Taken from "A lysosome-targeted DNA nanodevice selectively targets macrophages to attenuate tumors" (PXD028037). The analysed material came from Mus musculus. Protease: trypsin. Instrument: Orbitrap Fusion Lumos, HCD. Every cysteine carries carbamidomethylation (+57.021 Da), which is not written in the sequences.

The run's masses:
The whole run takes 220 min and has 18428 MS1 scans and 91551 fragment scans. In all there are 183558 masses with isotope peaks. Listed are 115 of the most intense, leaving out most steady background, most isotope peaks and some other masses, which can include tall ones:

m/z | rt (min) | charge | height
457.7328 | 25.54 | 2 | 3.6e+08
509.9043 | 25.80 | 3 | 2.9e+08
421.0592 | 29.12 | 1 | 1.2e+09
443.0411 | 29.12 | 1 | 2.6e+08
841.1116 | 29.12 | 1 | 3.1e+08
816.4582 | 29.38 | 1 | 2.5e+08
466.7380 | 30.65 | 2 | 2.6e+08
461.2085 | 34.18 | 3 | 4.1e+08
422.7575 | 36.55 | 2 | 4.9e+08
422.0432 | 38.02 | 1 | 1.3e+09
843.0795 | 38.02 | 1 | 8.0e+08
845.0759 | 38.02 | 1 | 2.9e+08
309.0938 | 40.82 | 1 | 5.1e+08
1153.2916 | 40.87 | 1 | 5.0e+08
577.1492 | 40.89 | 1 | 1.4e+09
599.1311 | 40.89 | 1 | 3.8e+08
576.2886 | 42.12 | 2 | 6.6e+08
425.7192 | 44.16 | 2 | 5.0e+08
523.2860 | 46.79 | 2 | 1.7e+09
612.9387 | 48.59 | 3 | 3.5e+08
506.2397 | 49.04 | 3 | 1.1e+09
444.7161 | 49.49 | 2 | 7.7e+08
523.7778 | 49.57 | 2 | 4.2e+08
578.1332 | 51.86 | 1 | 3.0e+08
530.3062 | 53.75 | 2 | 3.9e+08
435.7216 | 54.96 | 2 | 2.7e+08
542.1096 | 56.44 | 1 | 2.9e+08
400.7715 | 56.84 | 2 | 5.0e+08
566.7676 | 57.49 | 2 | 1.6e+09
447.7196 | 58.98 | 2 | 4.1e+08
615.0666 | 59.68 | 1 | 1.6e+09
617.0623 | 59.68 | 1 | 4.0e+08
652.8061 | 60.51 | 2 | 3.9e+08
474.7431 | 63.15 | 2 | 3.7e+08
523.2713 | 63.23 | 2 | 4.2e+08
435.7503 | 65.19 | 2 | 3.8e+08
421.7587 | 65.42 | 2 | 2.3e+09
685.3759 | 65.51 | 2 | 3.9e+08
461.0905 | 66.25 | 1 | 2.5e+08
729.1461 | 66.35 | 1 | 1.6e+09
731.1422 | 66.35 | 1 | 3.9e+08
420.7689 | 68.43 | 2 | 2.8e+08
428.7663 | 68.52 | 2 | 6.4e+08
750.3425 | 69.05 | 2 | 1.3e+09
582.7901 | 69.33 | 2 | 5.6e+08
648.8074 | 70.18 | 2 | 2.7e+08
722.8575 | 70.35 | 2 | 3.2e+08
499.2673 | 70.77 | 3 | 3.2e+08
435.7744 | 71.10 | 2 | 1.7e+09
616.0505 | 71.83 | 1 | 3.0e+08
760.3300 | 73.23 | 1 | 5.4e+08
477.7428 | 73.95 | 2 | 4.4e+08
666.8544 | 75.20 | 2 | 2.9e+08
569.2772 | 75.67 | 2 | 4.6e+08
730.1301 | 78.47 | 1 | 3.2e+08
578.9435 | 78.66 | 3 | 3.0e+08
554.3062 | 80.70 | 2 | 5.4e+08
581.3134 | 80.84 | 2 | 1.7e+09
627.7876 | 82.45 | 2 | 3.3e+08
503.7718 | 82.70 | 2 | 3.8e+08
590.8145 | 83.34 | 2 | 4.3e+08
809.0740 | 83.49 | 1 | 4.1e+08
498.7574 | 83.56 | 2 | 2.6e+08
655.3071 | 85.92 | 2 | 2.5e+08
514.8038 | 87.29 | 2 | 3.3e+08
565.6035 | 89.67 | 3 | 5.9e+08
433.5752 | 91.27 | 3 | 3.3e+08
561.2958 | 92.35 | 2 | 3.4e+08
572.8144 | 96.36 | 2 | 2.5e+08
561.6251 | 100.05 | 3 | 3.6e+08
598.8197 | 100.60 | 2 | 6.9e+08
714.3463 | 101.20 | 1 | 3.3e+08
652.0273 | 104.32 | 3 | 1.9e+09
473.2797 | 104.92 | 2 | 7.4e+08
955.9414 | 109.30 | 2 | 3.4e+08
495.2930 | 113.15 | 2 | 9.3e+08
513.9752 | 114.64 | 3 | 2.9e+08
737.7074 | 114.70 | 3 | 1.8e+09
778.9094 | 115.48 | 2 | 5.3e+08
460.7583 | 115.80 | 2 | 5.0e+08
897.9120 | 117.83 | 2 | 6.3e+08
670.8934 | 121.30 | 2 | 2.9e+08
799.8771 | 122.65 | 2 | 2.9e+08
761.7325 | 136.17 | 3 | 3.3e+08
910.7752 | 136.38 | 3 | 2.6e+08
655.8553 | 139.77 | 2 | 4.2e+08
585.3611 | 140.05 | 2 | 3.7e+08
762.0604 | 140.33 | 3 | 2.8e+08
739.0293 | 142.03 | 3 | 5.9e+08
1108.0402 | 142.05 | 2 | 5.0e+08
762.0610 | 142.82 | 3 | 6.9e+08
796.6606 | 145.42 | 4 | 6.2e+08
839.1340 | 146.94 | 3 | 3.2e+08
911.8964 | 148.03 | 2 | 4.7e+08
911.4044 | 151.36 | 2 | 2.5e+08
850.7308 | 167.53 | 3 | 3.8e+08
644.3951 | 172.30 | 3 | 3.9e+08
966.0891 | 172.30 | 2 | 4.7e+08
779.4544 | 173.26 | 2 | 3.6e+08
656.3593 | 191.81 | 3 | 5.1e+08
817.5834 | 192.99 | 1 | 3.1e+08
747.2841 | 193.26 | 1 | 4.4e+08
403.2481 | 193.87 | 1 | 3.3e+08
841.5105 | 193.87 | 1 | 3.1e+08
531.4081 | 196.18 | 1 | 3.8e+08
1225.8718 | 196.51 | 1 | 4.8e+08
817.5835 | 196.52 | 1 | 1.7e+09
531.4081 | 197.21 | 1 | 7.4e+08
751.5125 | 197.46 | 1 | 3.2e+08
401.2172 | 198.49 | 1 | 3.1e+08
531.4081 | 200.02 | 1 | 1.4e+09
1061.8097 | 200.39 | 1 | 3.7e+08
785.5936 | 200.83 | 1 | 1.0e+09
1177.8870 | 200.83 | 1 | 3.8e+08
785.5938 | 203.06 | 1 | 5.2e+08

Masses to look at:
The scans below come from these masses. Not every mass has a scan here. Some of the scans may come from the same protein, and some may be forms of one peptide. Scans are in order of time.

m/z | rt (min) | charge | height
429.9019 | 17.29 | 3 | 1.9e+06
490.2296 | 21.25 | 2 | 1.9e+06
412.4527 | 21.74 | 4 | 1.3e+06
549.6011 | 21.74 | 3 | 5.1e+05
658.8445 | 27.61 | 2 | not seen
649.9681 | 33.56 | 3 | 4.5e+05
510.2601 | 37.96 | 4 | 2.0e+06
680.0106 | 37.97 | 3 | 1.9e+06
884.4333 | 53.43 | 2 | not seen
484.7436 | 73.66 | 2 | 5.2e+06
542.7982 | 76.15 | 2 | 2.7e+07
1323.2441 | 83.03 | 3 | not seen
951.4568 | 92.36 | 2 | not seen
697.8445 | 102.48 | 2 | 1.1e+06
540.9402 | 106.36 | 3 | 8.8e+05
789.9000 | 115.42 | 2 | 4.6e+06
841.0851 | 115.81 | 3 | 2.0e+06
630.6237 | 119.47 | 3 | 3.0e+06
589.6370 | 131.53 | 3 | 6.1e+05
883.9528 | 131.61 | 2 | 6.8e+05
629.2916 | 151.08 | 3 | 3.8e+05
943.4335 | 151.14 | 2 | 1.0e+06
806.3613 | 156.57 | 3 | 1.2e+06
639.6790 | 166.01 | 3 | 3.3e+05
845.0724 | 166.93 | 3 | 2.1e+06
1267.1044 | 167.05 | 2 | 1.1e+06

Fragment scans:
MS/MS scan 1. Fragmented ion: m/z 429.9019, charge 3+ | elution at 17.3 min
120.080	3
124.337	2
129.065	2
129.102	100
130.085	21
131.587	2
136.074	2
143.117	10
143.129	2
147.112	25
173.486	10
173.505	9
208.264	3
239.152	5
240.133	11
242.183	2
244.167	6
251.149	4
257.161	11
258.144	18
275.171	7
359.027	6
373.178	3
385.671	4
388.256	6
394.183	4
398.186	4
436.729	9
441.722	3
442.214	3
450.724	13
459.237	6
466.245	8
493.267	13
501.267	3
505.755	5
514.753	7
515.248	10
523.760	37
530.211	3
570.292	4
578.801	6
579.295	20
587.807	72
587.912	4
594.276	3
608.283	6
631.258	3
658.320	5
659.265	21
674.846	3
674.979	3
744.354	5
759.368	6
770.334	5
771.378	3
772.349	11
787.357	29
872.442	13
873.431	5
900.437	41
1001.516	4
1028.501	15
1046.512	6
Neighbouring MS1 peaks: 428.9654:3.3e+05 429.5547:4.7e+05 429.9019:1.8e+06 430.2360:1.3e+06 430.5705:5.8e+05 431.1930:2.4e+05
Annotated peaks: 129.102 y(1)-18, 130.085 y(1)-17, 147.112 y(1), 242.183 b(2), 257.161 b(4)^2+, 258.144 y(2)-17, 275.171 y(2), 388.256 y(3), 441.722 b(7)-18^2+, 442.214 b(7)-17^2+, 450.724 b(7)^2+, 466.245 y(7)^2+, 514.753 y(8)-18^2+, 515.248 y(8)-17^2+, 523.760 y(8)^2+, 578.801 y(9)-18^2+, 579.295 y(9)-17^2+, 587.807 y(9)^2+, 872.442 a(7), 900.437 b(7), 1028.501 y(8)-18, 1046.512 y(8)
Top candidate: IKDREEEIQK
Estimated confidence: almost certain
Could also be: none

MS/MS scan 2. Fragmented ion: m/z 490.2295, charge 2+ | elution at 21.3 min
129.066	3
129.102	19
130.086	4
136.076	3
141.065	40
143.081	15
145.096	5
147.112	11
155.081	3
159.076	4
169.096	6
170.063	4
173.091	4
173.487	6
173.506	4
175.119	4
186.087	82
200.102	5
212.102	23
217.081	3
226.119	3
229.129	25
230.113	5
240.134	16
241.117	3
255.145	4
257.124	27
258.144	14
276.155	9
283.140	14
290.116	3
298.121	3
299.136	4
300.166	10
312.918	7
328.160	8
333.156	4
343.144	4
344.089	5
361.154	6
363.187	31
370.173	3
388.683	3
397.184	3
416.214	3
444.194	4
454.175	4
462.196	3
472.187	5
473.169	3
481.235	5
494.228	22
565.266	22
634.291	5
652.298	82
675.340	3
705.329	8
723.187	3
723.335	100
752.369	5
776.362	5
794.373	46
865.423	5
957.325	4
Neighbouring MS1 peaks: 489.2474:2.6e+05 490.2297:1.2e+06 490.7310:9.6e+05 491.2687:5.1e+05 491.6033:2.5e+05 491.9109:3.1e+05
Annotated peaks: 129.066 internal GA, 129.102 y(1)-18, 130.086 y(1)-17, 141.065 internal AS-18, 143.081 internal AA, 147.112 y(1), 159.076 internal AS, 186.087 b(3), 200.102 internal GAA, 212.102 internal AAS-18, 217.081 internal SE, 229.129 a(4), 230.113 internal AAS, 257.124 b(4), 258.144 y(2)-18, 276.155 y(2), 283.140 y(5)^2+, 290.116 internal SAM, 300.166 a(5), 328.160 b(5), 361.154 internal ASAM, 363.187 y(3), 388.683 y(8)-18^2+, 397.184 b(6)-18, 494.228 y(4), 565.266 y(5), 634.291 y(6)-18, 652.298 y(6), 705.329 y(7)-18, 723.335 y(7), 776.362 y(8)-18, 794.373 y(8)
Top candidate: GGAAASAMSEK
Estimated confidence: almost certain
Could also be: none

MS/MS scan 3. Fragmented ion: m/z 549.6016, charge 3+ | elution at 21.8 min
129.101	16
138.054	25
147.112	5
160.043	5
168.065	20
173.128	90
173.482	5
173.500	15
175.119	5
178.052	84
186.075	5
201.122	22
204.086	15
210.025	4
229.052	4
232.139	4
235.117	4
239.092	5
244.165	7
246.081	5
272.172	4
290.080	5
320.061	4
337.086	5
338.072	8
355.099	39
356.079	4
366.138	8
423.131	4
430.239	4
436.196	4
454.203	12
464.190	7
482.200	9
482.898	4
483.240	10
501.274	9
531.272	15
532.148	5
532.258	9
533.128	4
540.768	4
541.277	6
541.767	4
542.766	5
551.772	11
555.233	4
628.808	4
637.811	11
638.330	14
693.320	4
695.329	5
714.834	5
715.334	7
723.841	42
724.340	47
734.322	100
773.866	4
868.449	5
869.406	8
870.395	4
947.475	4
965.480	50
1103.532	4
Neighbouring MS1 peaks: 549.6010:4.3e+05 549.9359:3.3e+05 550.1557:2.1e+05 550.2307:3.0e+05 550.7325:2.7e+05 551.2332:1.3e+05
Annotated peaks: 173.128 a(2), 175.119 y(1), 201.122 b(2), 272.172 y(2), 430.239 y(4), 483.240 y(9)^2+, 501.274 y(5), 542.766 y(10)-18^2+, 551.772 y(10)^2+, 628.808 y(12)-18^2+, 637.811 y(12)^2+, 638.330 y(6), 695.329 y(13)^2+, 714.834 y(14)-18^2+, 715.334 y(14)-17^2+, 723.841 y(14)^2+, 724.340 y(14)^2+ M+1, 947.475 y(9)-18, 965.480 y(9)
Top candidate: TVGDATHPTEHASAPR
Estimated confidence: almost certain
Could also be: none

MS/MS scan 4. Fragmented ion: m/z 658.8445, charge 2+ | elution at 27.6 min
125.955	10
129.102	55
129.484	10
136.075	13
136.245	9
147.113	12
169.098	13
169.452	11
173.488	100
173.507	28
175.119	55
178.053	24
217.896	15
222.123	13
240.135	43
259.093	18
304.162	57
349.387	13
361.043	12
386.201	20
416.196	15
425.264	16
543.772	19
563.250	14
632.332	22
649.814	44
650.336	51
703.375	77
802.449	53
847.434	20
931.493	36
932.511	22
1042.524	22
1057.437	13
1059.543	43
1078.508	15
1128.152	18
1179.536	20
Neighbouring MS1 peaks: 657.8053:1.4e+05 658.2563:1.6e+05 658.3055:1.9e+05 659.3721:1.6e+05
Annotated peaks: 175.119 y(1), 240.135 b(2)-18, 386.201 b(3), 632.332 y(5), 650.336 p-17^2+, 703.375 y(6), 802.449 y(7), 931.493 y(8), 1042.524 y(9)-17, 1059.543 y(9)
Top candidate: EKQEVAQDTLR
Estimated confidence: almost certain
Could also be: none

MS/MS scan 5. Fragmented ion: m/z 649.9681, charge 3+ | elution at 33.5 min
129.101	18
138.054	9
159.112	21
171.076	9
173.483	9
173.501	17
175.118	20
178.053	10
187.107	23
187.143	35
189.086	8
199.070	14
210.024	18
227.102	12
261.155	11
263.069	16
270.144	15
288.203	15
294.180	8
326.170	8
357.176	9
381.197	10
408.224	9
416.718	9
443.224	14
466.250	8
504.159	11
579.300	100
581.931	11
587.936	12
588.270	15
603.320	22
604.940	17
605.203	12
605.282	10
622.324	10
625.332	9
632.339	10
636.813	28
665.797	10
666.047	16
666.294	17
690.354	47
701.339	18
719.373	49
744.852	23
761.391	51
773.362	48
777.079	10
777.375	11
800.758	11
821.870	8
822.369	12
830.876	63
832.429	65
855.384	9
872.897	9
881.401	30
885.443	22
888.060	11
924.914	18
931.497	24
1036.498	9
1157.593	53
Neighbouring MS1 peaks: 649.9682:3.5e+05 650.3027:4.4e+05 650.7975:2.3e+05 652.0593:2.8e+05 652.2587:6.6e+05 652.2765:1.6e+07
Annotated peaks: 159.112 a(2), 171.076 internal ST-18, 175.118 y(1), 187.107 b(2), 189.086 internal ST, 227.102 internal PE, 270.144 b(3)-18, 326.170 internal PEV, 381.197 y(7)^2+, 416.718 y(8)^2+, 466.250 y(9)^2+, 579.300 y(11)^2+, 587.936 y(17)^3+, 588.270 y(17)^3+ M+1, 603.320 y(5), 636.813 y(12)^2+, 690.354 y(6), 701.339 y(13)^2+, 744.852 y(14)^2+, 761.391 y(7), 773.362 y(15)^2+, 821.870 y(16)-18^2+, 822.369 y(16)-17^2+, 830.876 y(16)^2+, 832.429 y(8), 881.401 y(17)^2+, 924.914 y(18)^2+, 931.497 y(9), 1157.593 y(11)
Top candidate: VSTN[Deamidated]GSEDPEVAASGENKR
Estimated confidence: almost certain
Could also be: none

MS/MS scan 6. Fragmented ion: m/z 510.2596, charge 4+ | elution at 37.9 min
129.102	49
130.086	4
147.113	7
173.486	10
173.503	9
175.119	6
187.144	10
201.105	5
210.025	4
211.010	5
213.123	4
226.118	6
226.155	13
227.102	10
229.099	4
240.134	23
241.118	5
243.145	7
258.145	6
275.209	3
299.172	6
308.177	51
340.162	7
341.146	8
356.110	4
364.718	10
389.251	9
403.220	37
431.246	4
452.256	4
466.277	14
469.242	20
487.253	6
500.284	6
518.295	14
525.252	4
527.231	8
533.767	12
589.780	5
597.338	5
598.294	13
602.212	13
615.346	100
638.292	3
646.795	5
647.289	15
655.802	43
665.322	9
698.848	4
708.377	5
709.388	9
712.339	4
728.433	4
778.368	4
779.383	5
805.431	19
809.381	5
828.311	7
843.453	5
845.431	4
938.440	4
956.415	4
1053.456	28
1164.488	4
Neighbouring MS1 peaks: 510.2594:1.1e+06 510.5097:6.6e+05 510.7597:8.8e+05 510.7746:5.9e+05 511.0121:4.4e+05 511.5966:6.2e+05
Annotated peaks: 129.102 y(1)-18, 130.086 y(1)-17, 147.113 y(1), 201.105 internal PM-28, 226.155 internal PK, 227.102 internal EP, 229.099 internal PM, 240.134 b(2)-18, 241.118 b(2)-17, 243.145 internal NK, 258.145 b(2), 275.209 y(2), 299.172 y(5)-18^2+, 308.177 y(5)^2+, 341.146 internal PEN, 364.718 y(6)^2+, 389.251 y(3), 469.242 b(8)^2+, 500.284 y(4)-18, 518.295 y(4), 525.252 b(9)-17^2+, 533.767 b(9)^2+, 589.780 b(10)-17^2+, 597.338 y(5)-18, 598.294 b(10)^2+, 602.212 internal PMEED, 615.346 y(5), 646.795 b(11)-18^2+, 647.289 b(11)-17^2+, 655.802 b(11)^2+, 665.322 y(11)^2+, 709.388 b(6), 712.339 b(12)^2+, 728.433 y(6), 778.368 y(13)^2+, 843.453 y(7)
Top candidate: KEPKPEPMEEDLPENKK
Estimated confidence: almost certain
Could also be: none

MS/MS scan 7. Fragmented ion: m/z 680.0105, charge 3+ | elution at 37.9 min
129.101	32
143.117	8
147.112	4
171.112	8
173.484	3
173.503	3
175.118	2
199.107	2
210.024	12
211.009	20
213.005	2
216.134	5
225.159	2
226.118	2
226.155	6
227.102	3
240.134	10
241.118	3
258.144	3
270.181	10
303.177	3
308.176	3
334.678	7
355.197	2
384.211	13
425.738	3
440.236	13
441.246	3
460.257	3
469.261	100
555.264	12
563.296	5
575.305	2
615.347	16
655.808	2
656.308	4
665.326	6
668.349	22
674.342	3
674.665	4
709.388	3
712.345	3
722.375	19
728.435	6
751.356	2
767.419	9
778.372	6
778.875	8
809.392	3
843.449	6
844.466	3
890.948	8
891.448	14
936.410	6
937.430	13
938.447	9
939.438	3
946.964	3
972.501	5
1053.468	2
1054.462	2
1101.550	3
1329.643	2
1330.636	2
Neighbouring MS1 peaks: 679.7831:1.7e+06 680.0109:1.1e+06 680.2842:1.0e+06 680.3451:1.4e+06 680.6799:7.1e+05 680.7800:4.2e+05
The same neutral mass as scan 6, in a different charge state and at about the same time. Recurring here: that scan's b(12)^2+, y(1), y(5), y(5)^2+, y(6), y(7), y(11)^2+ and y(13)^2+.
Annotated peaks: 129.101 y(1)-18, 147.112 y(1), 240.134 b(2)-18, 241.118 b(2)-17, 258.144 b(2), 308.176 y(5)^2+, 355.197 b(3), 615.347 y(5), 655.808 b(11)^2+, 656.308 y(11)-18^2+, 665.326 y(11)^2+, 674.342 p-17^3+, 709.388 b(6), 712.345 b(12)^2+, 728.435 y(6), 778.372 y(13)^2+, 778.875 y(13)^2+ M+1, 843.449 y(7), 890.948 y(15)^2+, 891.448 y(15)^2+ M+1, 946.964 y(16)-17^2+, 972.501 y(8), 1101.550 y(9), 1329.643 y(11), 1330.636 y(11) M+1
Top candidate: KEPKPEPMEEDLPENKK
Estimated confidence: almost certain
Could also be: none

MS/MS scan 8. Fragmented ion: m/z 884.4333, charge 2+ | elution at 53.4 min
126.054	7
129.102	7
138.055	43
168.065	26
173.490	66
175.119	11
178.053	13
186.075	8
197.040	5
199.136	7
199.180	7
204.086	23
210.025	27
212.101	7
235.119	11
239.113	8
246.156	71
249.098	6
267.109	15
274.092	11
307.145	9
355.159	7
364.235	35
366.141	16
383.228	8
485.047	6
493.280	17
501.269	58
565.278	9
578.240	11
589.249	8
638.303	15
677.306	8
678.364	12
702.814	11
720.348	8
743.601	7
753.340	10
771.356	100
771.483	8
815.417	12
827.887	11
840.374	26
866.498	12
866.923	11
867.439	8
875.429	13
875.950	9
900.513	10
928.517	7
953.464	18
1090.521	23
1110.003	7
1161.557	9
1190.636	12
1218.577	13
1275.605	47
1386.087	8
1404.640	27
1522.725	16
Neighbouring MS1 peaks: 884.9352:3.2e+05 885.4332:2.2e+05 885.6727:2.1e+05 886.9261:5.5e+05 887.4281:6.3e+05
Annotated peaks: 175.119 y(1), 199.180 a(2), 239.113 internal HE-28, 246.156 y(2), 249.098 internal HE-18, 267.109 internal HE, 364.235 b(3), 493.280 b(4), 578.240 y(5), 638.303 y(12)^2+, 677.306 y(6), 678.364 b(7), 702.814 y(13)^2+, 771.356 y(14)^2+, 815.417 b(8), 827.887 y(15)^2+, 840.374 y(7), 875.429 p-18^2+, 900.513 a(9), 928.517 b(9), 953.464 y(8), 1090.521 y(9), 1161.557 y(10), 1190.636 b(11), 1218.577 y(11), 1275.605 y(12), 1404.640 y(13), 1522.725 b(14)
Top candidate: LIHEGGAHIYVCGDAR
Estimated confidence: almost certain
Could also be: none

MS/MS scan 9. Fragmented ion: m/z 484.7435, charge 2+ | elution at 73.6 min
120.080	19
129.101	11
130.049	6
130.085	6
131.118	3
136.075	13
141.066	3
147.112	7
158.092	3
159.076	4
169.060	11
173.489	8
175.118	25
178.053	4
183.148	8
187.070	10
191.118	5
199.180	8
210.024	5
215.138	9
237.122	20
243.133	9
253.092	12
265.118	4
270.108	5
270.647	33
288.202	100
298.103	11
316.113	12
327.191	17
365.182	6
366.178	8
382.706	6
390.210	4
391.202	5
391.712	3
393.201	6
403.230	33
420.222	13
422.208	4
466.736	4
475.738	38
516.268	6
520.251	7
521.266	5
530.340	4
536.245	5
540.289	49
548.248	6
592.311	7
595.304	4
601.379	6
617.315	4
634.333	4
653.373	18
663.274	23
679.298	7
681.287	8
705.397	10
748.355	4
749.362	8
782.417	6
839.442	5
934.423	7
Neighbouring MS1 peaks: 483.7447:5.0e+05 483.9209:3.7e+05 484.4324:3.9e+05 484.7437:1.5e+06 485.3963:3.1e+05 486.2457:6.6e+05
Annotated peaks: 158.092 y(1)-17, 175.118 y(1), 288.202 y(2), 420.222 y(7)^2+, 475.738 p-18^2+, 530.340 y(4), 663.274 b(6)-18, 681.287 b(6), 839.442 y(7)
Top candidate: EDGHLELR
Estimated confidence: more likely than not
Could also be: EGDHLELR [less likely]
Two adjacent residues could be the other way round.

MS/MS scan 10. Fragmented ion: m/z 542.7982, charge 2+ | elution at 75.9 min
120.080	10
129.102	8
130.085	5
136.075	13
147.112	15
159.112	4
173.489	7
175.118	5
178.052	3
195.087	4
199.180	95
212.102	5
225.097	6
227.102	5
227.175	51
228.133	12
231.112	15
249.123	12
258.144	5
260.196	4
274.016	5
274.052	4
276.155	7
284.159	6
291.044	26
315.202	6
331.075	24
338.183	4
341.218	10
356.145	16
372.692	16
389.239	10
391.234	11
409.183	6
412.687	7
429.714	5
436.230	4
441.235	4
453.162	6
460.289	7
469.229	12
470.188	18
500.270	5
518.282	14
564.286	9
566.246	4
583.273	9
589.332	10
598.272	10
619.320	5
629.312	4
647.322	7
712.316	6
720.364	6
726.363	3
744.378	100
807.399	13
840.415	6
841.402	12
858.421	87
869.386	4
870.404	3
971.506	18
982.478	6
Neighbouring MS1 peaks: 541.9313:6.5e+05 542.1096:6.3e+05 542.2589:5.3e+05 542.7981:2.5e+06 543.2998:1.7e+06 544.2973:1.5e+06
Annotated peaks: 129.102 y(1)-18, 130.085 y(1)-17, 147.112 y(1), 199.180 a(2), 212.102 internal NP, 227.102 internal PE, 227.175 b(2), 228.133 internal LN, 258.144 y(2)-18, 276.155 y(2), 341.218 b(3), 356.145 internal PEE, 372.692 y(6)^2+, 389.239 y(3), 429.714 y(7)^2+, 469.229 internal PEEI, 470.188 internal NPEE, 500.270 y(4)-18, 518.282 y(4), 598.272 internal PEEIE, 629.312 y(5)-18, 647.322 y(5), 726.363 y(6)-18, 744.378 y(6), 840.415 y(7)-18, 841.402 y(7)-17, 858.421 y(7), 971.506 y(8)
Top candidate: ILNPEEIEK
Estimated confidence: almost certain
Could also be: none

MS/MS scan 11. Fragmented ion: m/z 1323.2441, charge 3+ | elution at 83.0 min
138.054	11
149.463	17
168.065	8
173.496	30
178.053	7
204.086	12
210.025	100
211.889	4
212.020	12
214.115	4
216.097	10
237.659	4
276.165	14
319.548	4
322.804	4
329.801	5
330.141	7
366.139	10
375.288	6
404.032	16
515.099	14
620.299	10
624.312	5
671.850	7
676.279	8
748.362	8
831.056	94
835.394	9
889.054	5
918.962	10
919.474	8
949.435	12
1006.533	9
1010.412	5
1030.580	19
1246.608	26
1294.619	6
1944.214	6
Annotated peaks: 216.097 b(2), 276.165 y(2), 330.141 b(3), 620.299 y(5), 676.279 b(6), 748.362 y(6), 835.394 y(7), 949.435 y(8), 1010.412 b(19)-17^2+, 1246.608 y(11)
Top candidate: SQNTNMSDSGCRDPVGDSQNVLENDPSINSQTQDTR via the M+1 peak
Estimated confidence: highly likely
Could also be: none

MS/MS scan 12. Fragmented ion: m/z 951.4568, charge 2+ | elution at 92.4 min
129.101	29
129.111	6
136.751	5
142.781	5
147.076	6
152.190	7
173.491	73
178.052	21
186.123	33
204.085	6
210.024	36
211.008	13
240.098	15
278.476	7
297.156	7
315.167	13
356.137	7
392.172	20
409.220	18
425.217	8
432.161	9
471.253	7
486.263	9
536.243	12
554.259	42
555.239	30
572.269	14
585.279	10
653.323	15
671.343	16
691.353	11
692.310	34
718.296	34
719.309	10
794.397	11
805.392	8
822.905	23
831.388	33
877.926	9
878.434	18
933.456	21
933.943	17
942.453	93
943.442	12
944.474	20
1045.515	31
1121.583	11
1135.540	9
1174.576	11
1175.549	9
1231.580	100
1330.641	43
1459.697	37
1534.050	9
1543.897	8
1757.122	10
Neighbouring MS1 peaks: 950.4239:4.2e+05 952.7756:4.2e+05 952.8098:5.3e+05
Annotated peaks: 186.123 internal GK, 240.098 b(2)-18, 297.156 internal GKE-18, 315.167 internal GKE, 392.172 y(3), 425.217 b(4)-18, 554.259 b(5)-18, 555.239 y(4), 572.269 b(5), 653.323 b(6)-18, 671.343 b(6), 718.296 y(5), 794.397 y(13)^2+, 822.905 y(14)^2+, 831.388 y(6), 877.926 y(15)-18^2+, 878.434 y(15)-17^2+, 942.453 p-18^2+, 944.474 y(7), 1045.515 y(8), 1174.576 y(9), 1231.580 y(10), 1330.641 y(11), 1459.697 y(12)
Top candidate: EQGKEVGETLLYYGCR
Estimated confidence: almost certain
Could also be: none

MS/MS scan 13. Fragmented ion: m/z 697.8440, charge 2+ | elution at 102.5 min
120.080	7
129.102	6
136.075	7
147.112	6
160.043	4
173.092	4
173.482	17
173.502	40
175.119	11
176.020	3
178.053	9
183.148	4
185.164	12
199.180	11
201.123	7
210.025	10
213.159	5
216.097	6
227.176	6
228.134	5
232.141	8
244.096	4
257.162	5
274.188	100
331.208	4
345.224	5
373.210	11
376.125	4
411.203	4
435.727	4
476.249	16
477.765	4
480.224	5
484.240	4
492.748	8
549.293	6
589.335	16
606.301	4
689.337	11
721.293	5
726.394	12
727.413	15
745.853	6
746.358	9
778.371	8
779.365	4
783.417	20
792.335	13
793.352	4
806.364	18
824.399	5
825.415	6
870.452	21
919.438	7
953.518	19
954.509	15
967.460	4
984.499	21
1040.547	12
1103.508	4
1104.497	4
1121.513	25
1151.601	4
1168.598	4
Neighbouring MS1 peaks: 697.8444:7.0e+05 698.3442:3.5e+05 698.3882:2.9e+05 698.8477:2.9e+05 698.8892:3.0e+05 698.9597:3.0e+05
Annotated peaks: 175.119 y(1), 201.123 internal IS, 228.134 internal LN, 257.162 y(2)-17, 274.188 y(2), 411.203 b(3), 435.727 y(8)^2+, 476.249 y(4), 484.240 y(9)-17^2+, 492.748 y(9)^2+, 549.293 y(10)^2+, 589.335 y(5), 689.337 p-17^2+, 726.394 y(6), 778.371 a(7), 783.417 y(7), 806.364 b(7), 870.452 y(8), 919.438 b(8), 967.460 y(9)-17, 984.499 y(9), 1103.508 b(10)-18, 1104.497 b(10)-17, 1121.513 b(10)
Top candidate: [Gln->pyro-Glu]-QWLNSGHISDVR
Estimated confidence: almost certain
Could also be: none
Probable co-eluting peptide: LIQSPEPLDLNR (2+, m/z 697.89): 227.176 b(2), 727.413 y(6), 953.518 y(8), 1040.547 y(9), 1168.598 y(10)

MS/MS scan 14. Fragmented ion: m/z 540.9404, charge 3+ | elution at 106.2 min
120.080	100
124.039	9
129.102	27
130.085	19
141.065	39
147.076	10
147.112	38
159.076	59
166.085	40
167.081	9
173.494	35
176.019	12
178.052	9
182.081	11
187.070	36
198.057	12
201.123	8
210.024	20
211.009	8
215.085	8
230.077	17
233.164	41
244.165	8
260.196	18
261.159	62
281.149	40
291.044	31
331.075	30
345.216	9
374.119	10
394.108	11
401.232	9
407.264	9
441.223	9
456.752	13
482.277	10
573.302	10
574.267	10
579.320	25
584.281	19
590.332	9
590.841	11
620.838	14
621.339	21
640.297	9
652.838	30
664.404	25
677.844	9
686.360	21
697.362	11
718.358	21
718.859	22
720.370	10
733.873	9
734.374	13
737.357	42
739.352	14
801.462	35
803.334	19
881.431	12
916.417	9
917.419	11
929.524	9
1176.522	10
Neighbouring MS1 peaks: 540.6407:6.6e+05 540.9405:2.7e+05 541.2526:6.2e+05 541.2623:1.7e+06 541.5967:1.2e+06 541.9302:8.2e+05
Annotated peaks: 120.080 Imm-F, 129.102 y(1)-18, 130.085 y(1)-17, 147.112 y(1), 573.302 b(5)-17, 590.332 b(5), 640.297 y(6), 720.370 b(6)-17, 737.357 y(7)
Top candidate: KIYANFFPYGDASK
Estimated confidence: highly likely
Could also be: none
Probable co-eluting peptide: GEMM[Oxidation]DLQHGSLFLK (3+, m/z 541.26): 187.070 b(2), 260.196 y(2), 407.264 y(3), 664.404 y(6), 801.462 y(7), 929.524 y(8)

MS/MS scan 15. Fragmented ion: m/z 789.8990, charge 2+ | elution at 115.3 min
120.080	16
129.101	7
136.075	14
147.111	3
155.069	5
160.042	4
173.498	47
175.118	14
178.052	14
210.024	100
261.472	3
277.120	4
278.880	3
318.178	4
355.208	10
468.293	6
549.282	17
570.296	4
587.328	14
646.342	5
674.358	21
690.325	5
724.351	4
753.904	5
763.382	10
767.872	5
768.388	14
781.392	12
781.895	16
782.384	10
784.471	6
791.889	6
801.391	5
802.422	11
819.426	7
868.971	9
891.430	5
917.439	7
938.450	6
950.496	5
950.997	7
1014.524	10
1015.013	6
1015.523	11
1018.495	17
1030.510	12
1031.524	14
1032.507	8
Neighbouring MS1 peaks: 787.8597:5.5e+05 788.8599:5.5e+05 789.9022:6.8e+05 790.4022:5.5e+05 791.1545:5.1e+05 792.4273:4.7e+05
Annotated peaks: no ion series assigned
Top candidate: not identified

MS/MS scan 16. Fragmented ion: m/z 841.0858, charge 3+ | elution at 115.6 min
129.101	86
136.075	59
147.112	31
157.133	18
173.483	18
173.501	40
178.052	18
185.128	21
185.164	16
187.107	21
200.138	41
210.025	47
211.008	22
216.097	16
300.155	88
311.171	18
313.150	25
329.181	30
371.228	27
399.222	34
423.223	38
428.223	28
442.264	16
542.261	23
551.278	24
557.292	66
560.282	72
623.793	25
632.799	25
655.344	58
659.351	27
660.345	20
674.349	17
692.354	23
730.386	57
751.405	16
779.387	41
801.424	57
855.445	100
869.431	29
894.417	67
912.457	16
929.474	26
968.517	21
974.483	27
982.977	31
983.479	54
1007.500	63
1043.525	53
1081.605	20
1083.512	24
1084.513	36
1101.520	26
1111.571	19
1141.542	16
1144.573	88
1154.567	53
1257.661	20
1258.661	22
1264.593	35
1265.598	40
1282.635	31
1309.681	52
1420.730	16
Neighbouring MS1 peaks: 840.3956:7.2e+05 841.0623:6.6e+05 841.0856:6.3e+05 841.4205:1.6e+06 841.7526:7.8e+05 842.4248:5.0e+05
Annotated peaks: 129.101 y(1)-18, 136.075 Imm-Y, 147.112 y(1), 200.138 b(2), 216.097 internal TN, 311.171 b(3)-18, 313.150 internal PTN, 329.181 b(3), 371.228 internal KEL, 423.223 y(3), 442.264 b(4), 542.261 b(10)-18^2+, 557.292 b(5), 560.282 y(4), 623.793 b(11)-18^2+, 632.799 b(11)^2+, 659.351 y(5), 730.386 y(6), 801.424 y(7), 869.431 b(8), 912.457 y(8)-17, 929.474 y(8), 982.977 y(17)^2+, 983.479 y(17)^2+ M+1, 1043.525 y(9), 1083.512 b(10)-18, 1101.520 b(10), 1144.573 y(10), 1257.661 y(11), 1258.661 y(11) M+1, 1264.593 b(11), 1265.598 b(11) M+1, 1420.730 y(12)
Top candidate: AKELDPTNMTYITNQAAVHFEK
Estimated confidence: almost certain
Could also be: none

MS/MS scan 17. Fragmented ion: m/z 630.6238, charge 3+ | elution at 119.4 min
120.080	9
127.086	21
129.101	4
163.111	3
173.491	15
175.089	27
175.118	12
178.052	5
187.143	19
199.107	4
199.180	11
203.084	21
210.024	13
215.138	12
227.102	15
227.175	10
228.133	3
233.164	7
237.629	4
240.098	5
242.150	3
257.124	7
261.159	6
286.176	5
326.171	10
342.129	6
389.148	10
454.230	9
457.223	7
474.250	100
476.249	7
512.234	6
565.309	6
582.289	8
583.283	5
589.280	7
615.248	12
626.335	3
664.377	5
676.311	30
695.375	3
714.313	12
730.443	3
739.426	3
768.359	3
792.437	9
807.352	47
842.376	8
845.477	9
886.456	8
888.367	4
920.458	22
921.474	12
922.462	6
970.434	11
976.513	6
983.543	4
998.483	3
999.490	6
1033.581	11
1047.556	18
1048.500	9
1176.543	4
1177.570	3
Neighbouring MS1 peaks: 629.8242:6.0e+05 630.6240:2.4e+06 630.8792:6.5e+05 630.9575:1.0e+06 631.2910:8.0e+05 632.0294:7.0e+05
Annotated peaks: 175.089 a(2), 175.118 y(1), 199.107 internal PE-28, 203.084 b(2), 227.102 internal PE, 228.133 internal VQ, 237.629 y(4)^2+, 242.150 internal QI, 257.124 internal QQ, 326.171 internal PEV, 342.129 internal DPE, 389.148 b(4), 454.230 internal PEVQ, 457.223 y(4)-17, 474.250 y(4), 582.289 internal PEVQQ, 589.280 y(5), 615.248 b(6), 676.311 y(6), 695.375 internal PEVQQI, 714.313 b(7), 807.352 y(7), 842.376 b(8), 970.434 b(9), 1048.500 y(9), 1176.543 y(10)
Top candidate: AMADPEVQQIMSDPAMR
Estimated confidence: almost certain
Could also be: none
Probable co-eluting peptide: LLLGAGAVAYGVR (2+, m/z 630.38): 227.175 b(2), 565.309 y(5), 664.377 y(6), 792.437 y(8), 1033.581 y(11)

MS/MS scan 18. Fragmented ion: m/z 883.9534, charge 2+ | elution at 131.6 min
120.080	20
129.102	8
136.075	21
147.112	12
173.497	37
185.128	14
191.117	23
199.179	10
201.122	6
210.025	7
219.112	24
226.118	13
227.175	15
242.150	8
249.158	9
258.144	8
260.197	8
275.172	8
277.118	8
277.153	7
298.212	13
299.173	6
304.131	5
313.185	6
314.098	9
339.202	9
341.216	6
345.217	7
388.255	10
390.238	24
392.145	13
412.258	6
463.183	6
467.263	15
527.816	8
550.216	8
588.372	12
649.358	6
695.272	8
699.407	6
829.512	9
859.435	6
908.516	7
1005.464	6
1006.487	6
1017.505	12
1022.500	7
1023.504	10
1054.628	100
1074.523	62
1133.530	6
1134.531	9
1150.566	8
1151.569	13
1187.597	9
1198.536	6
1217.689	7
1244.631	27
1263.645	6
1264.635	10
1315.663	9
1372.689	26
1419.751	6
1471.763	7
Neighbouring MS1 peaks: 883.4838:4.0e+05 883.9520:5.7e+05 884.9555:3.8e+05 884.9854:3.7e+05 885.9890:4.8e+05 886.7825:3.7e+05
Annotated peaks: 120.080 Imm-F, 129.102 y(1)-18, 136.075 Imm-Y, 147.112 y(1), 191.117 a(2), 219.112 b(2), 258.144 y(2)-17, 275.172 y(2), 339.202 internal PQL, 388.255 y(3), 392.145 internal FED, 463.183 b(4), 467.263 internal PQLQ, 527.816 y(9)^2+, 550.216 b(5), 588.372 y(5), 695.272 b(6)-18, 699.407 y(6)-17, 829.512 y(7), 1054.628 y(9), 1217.689 y(10), 1419.751 y(12)
Top candidate: AFEDSYPQLQSIIQK
Estimated confidence: almost certain
Could also be: none
Probable co-eluting peptide: LLYLLQQETSSTELK (2+, m/z 883.48): 227.175 b(2), 260.197 y(2), 390.238 b(3), 1022.500 y(9), 1150.566 y(10), 1263.645 y(11)

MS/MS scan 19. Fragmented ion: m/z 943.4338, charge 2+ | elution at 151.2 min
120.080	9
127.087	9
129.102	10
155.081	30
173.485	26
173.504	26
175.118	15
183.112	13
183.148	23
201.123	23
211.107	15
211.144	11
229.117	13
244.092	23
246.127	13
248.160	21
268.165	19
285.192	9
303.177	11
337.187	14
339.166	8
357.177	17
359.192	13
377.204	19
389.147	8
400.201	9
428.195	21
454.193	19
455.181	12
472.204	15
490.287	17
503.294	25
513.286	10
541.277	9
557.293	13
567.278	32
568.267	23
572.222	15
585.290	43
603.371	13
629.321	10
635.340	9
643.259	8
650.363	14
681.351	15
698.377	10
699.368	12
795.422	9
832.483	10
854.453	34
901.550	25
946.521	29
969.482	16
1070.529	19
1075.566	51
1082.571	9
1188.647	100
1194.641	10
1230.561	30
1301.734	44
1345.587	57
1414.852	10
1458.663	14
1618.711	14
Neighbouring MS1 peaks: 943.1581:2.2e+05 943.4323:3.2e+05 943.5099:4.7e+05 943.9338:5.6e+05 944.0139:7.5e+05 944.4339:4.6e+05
Annotated peaks: 120.080 Imm-F, 127.087 a(2), 155.081 b(2), 175.118 y(1), 268.165 b(3), 303.177 y(2), 389.147 internal CID, 400.201 a(4), 428.195 b(4), 503.294 y(4), 513.286 a(5), 541.277 b(5), 650.363 y(5), 854.453 y(7), 969.482 y(8), 1070.529 y(9), 1230.561 y(10), 1345.587 y(11), 1458.663 y(12), 1618.711 y(13)
Top candidate: GPLCIDCTDGFFSLQR
Estimated confidence: almost certain
Could also be: none
Probable co-eluting peptide: EVENLILENTQLLETK (2+, m/z 943.51): 229.117 b(2), 248.160 y(2), 377.204 y(3), 472.204 b(4), 490.287 y(4), 585.290 b(5), 603.371 y(5), 698.377 b(6), 832.483 y(7), 946.521 y(8), 1075.566 y(9), 1188.647 y(10), 1301.734 y(11)

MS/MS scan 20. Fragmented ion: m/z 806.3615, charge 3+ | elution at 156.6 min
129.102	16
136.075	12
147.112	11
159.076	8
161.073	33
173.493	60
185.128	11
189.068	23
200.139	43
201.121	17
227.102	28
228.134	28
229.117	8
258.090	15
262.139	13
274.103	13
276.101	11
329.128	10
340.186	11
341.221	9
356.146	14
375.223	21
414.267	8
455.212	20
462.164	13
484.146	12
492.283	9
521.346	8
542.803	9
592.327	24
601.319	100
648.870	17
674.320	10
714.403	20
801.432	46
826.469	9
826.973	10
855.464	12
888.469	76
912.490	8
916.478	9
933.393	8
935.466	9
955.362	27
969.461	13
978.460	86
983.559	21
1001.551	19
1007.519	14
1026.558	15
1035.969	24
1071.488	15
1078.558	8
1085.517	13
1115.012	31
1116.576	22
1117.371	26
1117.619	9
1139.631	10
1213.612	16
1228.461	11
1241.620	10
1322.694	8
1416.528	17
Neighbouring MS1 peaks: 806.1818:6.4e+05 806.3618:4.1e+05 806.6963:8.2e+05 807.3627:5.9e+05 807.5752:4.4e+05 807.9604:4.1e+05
Annotated peaks: 129.102 y(1)-18, 136.075 Imm-Y, 147.112 y(1), 159.076 internal SA, 161.073 a(2), 185.128 internal LA, 189.068 b(2), 201.121 internal LS, 227.102 internal PE, 229.117 internal DL, 258.090 b(3)-18, 262.139 y(2), 274.103 internal SAD, 276.101 b(3), 329.128 b(4)-18, 340.186 internal LPE, 375.223 y(3), 455.212 internal PEID, 462.164 b(5), 601.319 y(5), 714.403 y(6), 801.432 y(7), 888.469 y(8), 969.461 y(17)-18^2+, 978.460 y(17)^2+, 1001.551 y(9), 1035.969 y(18)^2+, 1071.488 y(19)^2+, 1115.012 y(20)^2+, 1116.576 y(10), 1117.371 b(10), 1416.528 b(13)
Top candidate: GMSADPEEYDLADLSSLPEIDK plus a sodium ion in place of a proton (+21.982 Da), site not determined
Estimated confidence: highly likely
Could also be: none

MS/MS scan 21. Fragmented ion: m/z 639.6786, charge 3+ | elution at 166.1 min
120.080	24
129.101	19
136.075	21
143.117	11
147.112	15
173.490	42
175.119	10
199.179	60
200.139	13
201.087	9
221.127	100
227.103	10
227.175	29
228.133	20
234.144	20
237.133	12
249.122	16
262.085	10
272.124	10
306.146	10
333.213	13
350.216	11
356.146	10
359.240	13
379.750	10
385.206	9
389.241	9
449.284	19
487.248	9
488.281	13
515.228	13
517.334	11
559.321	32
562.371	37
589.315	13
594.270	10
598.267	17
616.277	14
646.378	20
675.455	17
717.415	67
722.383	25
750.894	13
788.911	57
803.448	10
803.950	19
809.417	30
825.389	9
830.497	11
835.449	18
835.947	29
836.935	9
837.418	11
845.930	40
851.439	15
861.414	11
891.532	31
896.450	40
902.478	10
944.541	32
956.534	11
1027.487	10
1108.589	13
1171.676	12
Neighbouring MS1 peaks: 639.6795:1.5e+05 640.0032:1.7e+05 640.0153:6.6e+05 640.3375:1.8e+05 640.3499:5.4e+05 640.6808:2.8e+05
Relative to scan 10, the neutral mass is about 832.43 Da heavier. Recurring here: that scan's b(2), y(1) and y(3). Moved by the same mass, divided by the ion's charge: scan 10's y(2) to 1108.589 (y(9) here), y(6)^2+ to 788.911 (y(13)^2+ here), y(7)^2+ to 845.930 (y(14)^2+ here).
Annotated peaks: 129.101 y(1)-18, 136.075 Imm-Y, 147.112 y(1), 199.179 a(2), 227.175 b(2), 356.146 internal PEE, 389.241 y(3), 589.315 y(5), 788.911 y(13)^2+, 836.935 y(14)-18^2+, 837.418 y(14)-17^2+, 845.930 y(14)^2+, 851.439 y(7), 902.478 y(15)^2+, 1108.589 y(9)
Top candidate: ILNPEEIEKYVAEIEK
Estimated confidence: almost certain
Could also be: none

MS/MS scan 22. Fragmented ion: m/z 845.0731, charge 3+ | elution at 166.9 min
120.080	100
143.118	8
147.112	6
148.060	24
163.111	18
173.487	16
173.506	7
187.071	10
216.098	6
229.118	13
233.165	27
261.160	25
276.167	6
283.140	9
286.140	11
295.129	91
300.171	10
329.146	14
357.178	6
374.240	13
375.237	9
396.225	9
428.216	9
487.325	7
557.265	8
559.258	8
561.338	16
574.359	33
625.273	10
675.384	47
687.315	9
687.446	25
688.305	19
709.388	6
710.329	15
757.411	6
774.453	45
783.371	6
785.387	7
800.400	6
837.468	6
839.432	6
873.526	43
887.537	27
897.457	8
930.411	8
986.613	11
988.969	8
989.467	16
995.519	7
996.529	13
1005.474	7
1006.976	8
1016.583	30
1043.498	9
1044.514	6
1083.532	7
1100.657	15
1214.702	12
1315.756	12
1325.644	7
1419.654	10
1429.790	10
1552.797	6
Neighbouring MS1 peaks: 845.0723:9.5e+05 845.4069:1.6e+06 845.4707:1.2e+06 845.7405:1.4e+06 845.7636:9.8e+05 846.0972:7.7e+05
Annotated peaks: 120.080 Imm-F, 148.060 y(1), 283.140 internal PAN, 286.140 internal GEV, 295.129 y(2), 329.146 b(4), 357.178 internal AGEV, 396.225 internal PANL, 428.216 b(5), 559.258 b(6), 625.273 y(10)-17^2+, 688.305 b(7), 839.432 y(14)^2+, 1006.976 b(19)^2+, 1044.514 y(18)-18^2+, 1083.532 b(11)
Top candidate: AAGEVMEPANLLAEEKDEDLLFE
Estimated confidence: highly likely
Could also be: none
Probable co-eluting peptide: AVCGFHLGYLDGEVELVNSVVTR (3+, m/z 845.43): 276.167 y(2), 375.237 y(3), 561.338 y(5), 675.384 y(6), 774.453 y(7), 887.537 y(8), 1005.474 b(9), 1016.583 y(9)

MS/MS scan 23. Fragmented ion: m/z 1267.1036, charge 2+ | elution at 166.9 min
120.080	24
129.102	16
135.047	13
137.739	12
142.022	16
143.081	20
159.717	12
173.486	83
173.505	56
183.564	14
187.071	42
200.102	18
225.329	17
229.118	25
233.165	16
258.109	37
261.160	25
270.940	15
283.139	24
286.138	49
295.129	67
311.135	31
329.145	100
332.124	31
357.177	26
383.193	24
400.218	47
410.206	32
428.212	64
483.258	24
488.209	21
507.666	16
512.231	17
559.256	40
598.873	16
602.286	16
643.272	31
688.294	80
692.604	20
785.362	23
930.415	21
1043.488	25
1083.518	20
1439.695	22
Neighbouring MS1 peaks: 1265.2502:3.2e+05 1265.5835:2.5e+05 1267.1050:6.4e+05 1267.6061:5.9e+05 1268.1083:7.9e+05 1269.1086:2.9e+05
Same neutral mass as scan 22, in a different charge state and at about the same time. Shared peaks include scan 22's b(4), b(5), b(6), b(7), b(11) and y(2).
Annotated peaks: 120.080 Imm-F, 143.081 b(2), 200.102 b(3), 258.109 internal AGE, 283.139 internal PAN, 286.138 internal GEV, 295.129 y(2), 311.135 b(4)-18, 329.145 b(4), 357.177 internal AGEV, 400.218 a(5), 410.206 b(5)-18, 428.212 b(5), 559.256 b(6), 688.294 b(7), 785.362 b(8), 1083.518 b(11)
Top candidate: AAGEVMEPANLLAEEKDEDLLFE
Estimated confidence: highly likely
Could also be: none

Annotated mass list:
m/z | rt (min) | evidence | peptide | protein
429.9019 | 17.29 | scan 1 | IKDREEEIQK | Golga5
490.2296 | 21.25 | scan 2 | GGAAASAMSEK | Vps35l
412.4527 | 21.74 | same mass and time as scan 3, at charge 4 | TVGDATHPTEHASAPR | Golga5
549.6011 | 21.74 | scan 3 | TVGDATHPTEHASAPR | Golga5
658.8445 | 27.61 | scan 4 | EKQEVAQDTLR | Tor1aip2
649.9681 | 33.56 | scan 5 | VSTN[Deamidated]GSEDPEVAASGENKR | Itch
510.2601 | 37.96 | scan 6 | KEPKPEPMEEDLPENKK | Stip1
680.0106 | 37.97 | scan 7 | KEPKPEPMEEDLPENKK | Stip1
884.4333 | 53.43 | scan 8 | LIHEGGAHIYVCGDAR | Por
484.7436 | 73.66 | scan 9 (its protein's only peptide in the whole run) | EDGHLELR (uncertain) | Tsen34, if the peptide is right (rests on one peptide)
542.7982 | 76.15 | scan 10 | ILNPEEIEK | Psma7
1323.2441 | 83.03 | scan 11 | SQNTNMSDSGCRDPVGDSQNVLENDPSINSQTQDTR via the M+1 peak | Tor1aip2
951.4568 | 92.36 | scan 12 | EQGKEVGETLLYYGCR | Por
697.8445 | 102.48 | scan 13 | [Gln->pyro-Glu]-QWLNSGHISDVR | Ppp1r12a
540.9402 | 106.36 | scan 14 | KIYANFFPYGDASK | Hpcal1 (or a close relative)
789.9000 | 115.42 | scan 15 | unassigned | -
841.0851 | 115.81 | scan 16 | AKELDPTNMTYITNQAAVHFEK | Stip1
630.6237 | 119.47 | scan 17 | AMADPEVQQIMSDPAMR | Stip1
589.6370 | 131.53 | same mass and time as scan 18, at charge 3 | AFEDSYPQLQSIIQK | Vps35l
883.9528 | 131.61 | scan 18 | AFEDSYPQLQSIIQK | Vps35l
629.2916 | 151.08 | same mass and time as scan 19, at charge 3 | GPLCIDCTDGFFSLQR | Creld2
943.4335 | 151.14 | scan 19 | GPLCIDCTDGFFSLQR | Creld2
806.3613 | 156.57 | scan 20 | GMSADPEEYDLADLSSLPEIDK with a sodium ion in place of a proton (+21.982 Da); the site is not settled | Por
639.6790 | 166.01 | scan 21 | ILNPEEIEKYVAEIEK | Psma7
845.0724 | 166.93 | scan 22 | AAGEVMEPANLLAEEKDEDLLFE | Atp6v1d
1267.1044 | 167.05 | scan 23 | AAGEVMEPANLLAEEKDEDLLFE | Atp6v1d

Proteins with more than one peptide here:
- Scans 1 and 3: 2 peptides of Golgin subfamily A member 5 (Golga5, Q9QYE6). These scans cover residues 90-105 and 558-567 of its 729 residues.
- Scans 2 and 18: 2 peptides of VPS35 endosomal protein-sorting factor-like (Vps35l, Q8BWQ6). These scans cover residues 147-157 and 538-552 of its 963 residues.
- Scans 4 and 11: 2 peptides of Torsin-1A-interacting protein 2 (Tor1aip2, Q8BYU6). These scans cover residues 7-42 and 230-240 of its 502 residues.
- Scans 6, 7, 16 and 17: 3 peptides of Stress-induced-phosphoprotein 1 (Stip1, Q60864). These scans cover residues 207-223, 251-272 and 489-505 of its 543 residues.
- Scans 8, 12 and 20: 3 peptides of NADPH--cytochrome P450 reductase (Por, P37040). These scans cover residues 109-130, 552-567 and 619-634 of its 678 residues.
- Scans 10 and 21: 2 peptides of Proteasome subunit alpha type-7 (Psma7, Q9Z2U0). These scans cover residues 219-234 of its 248 residues.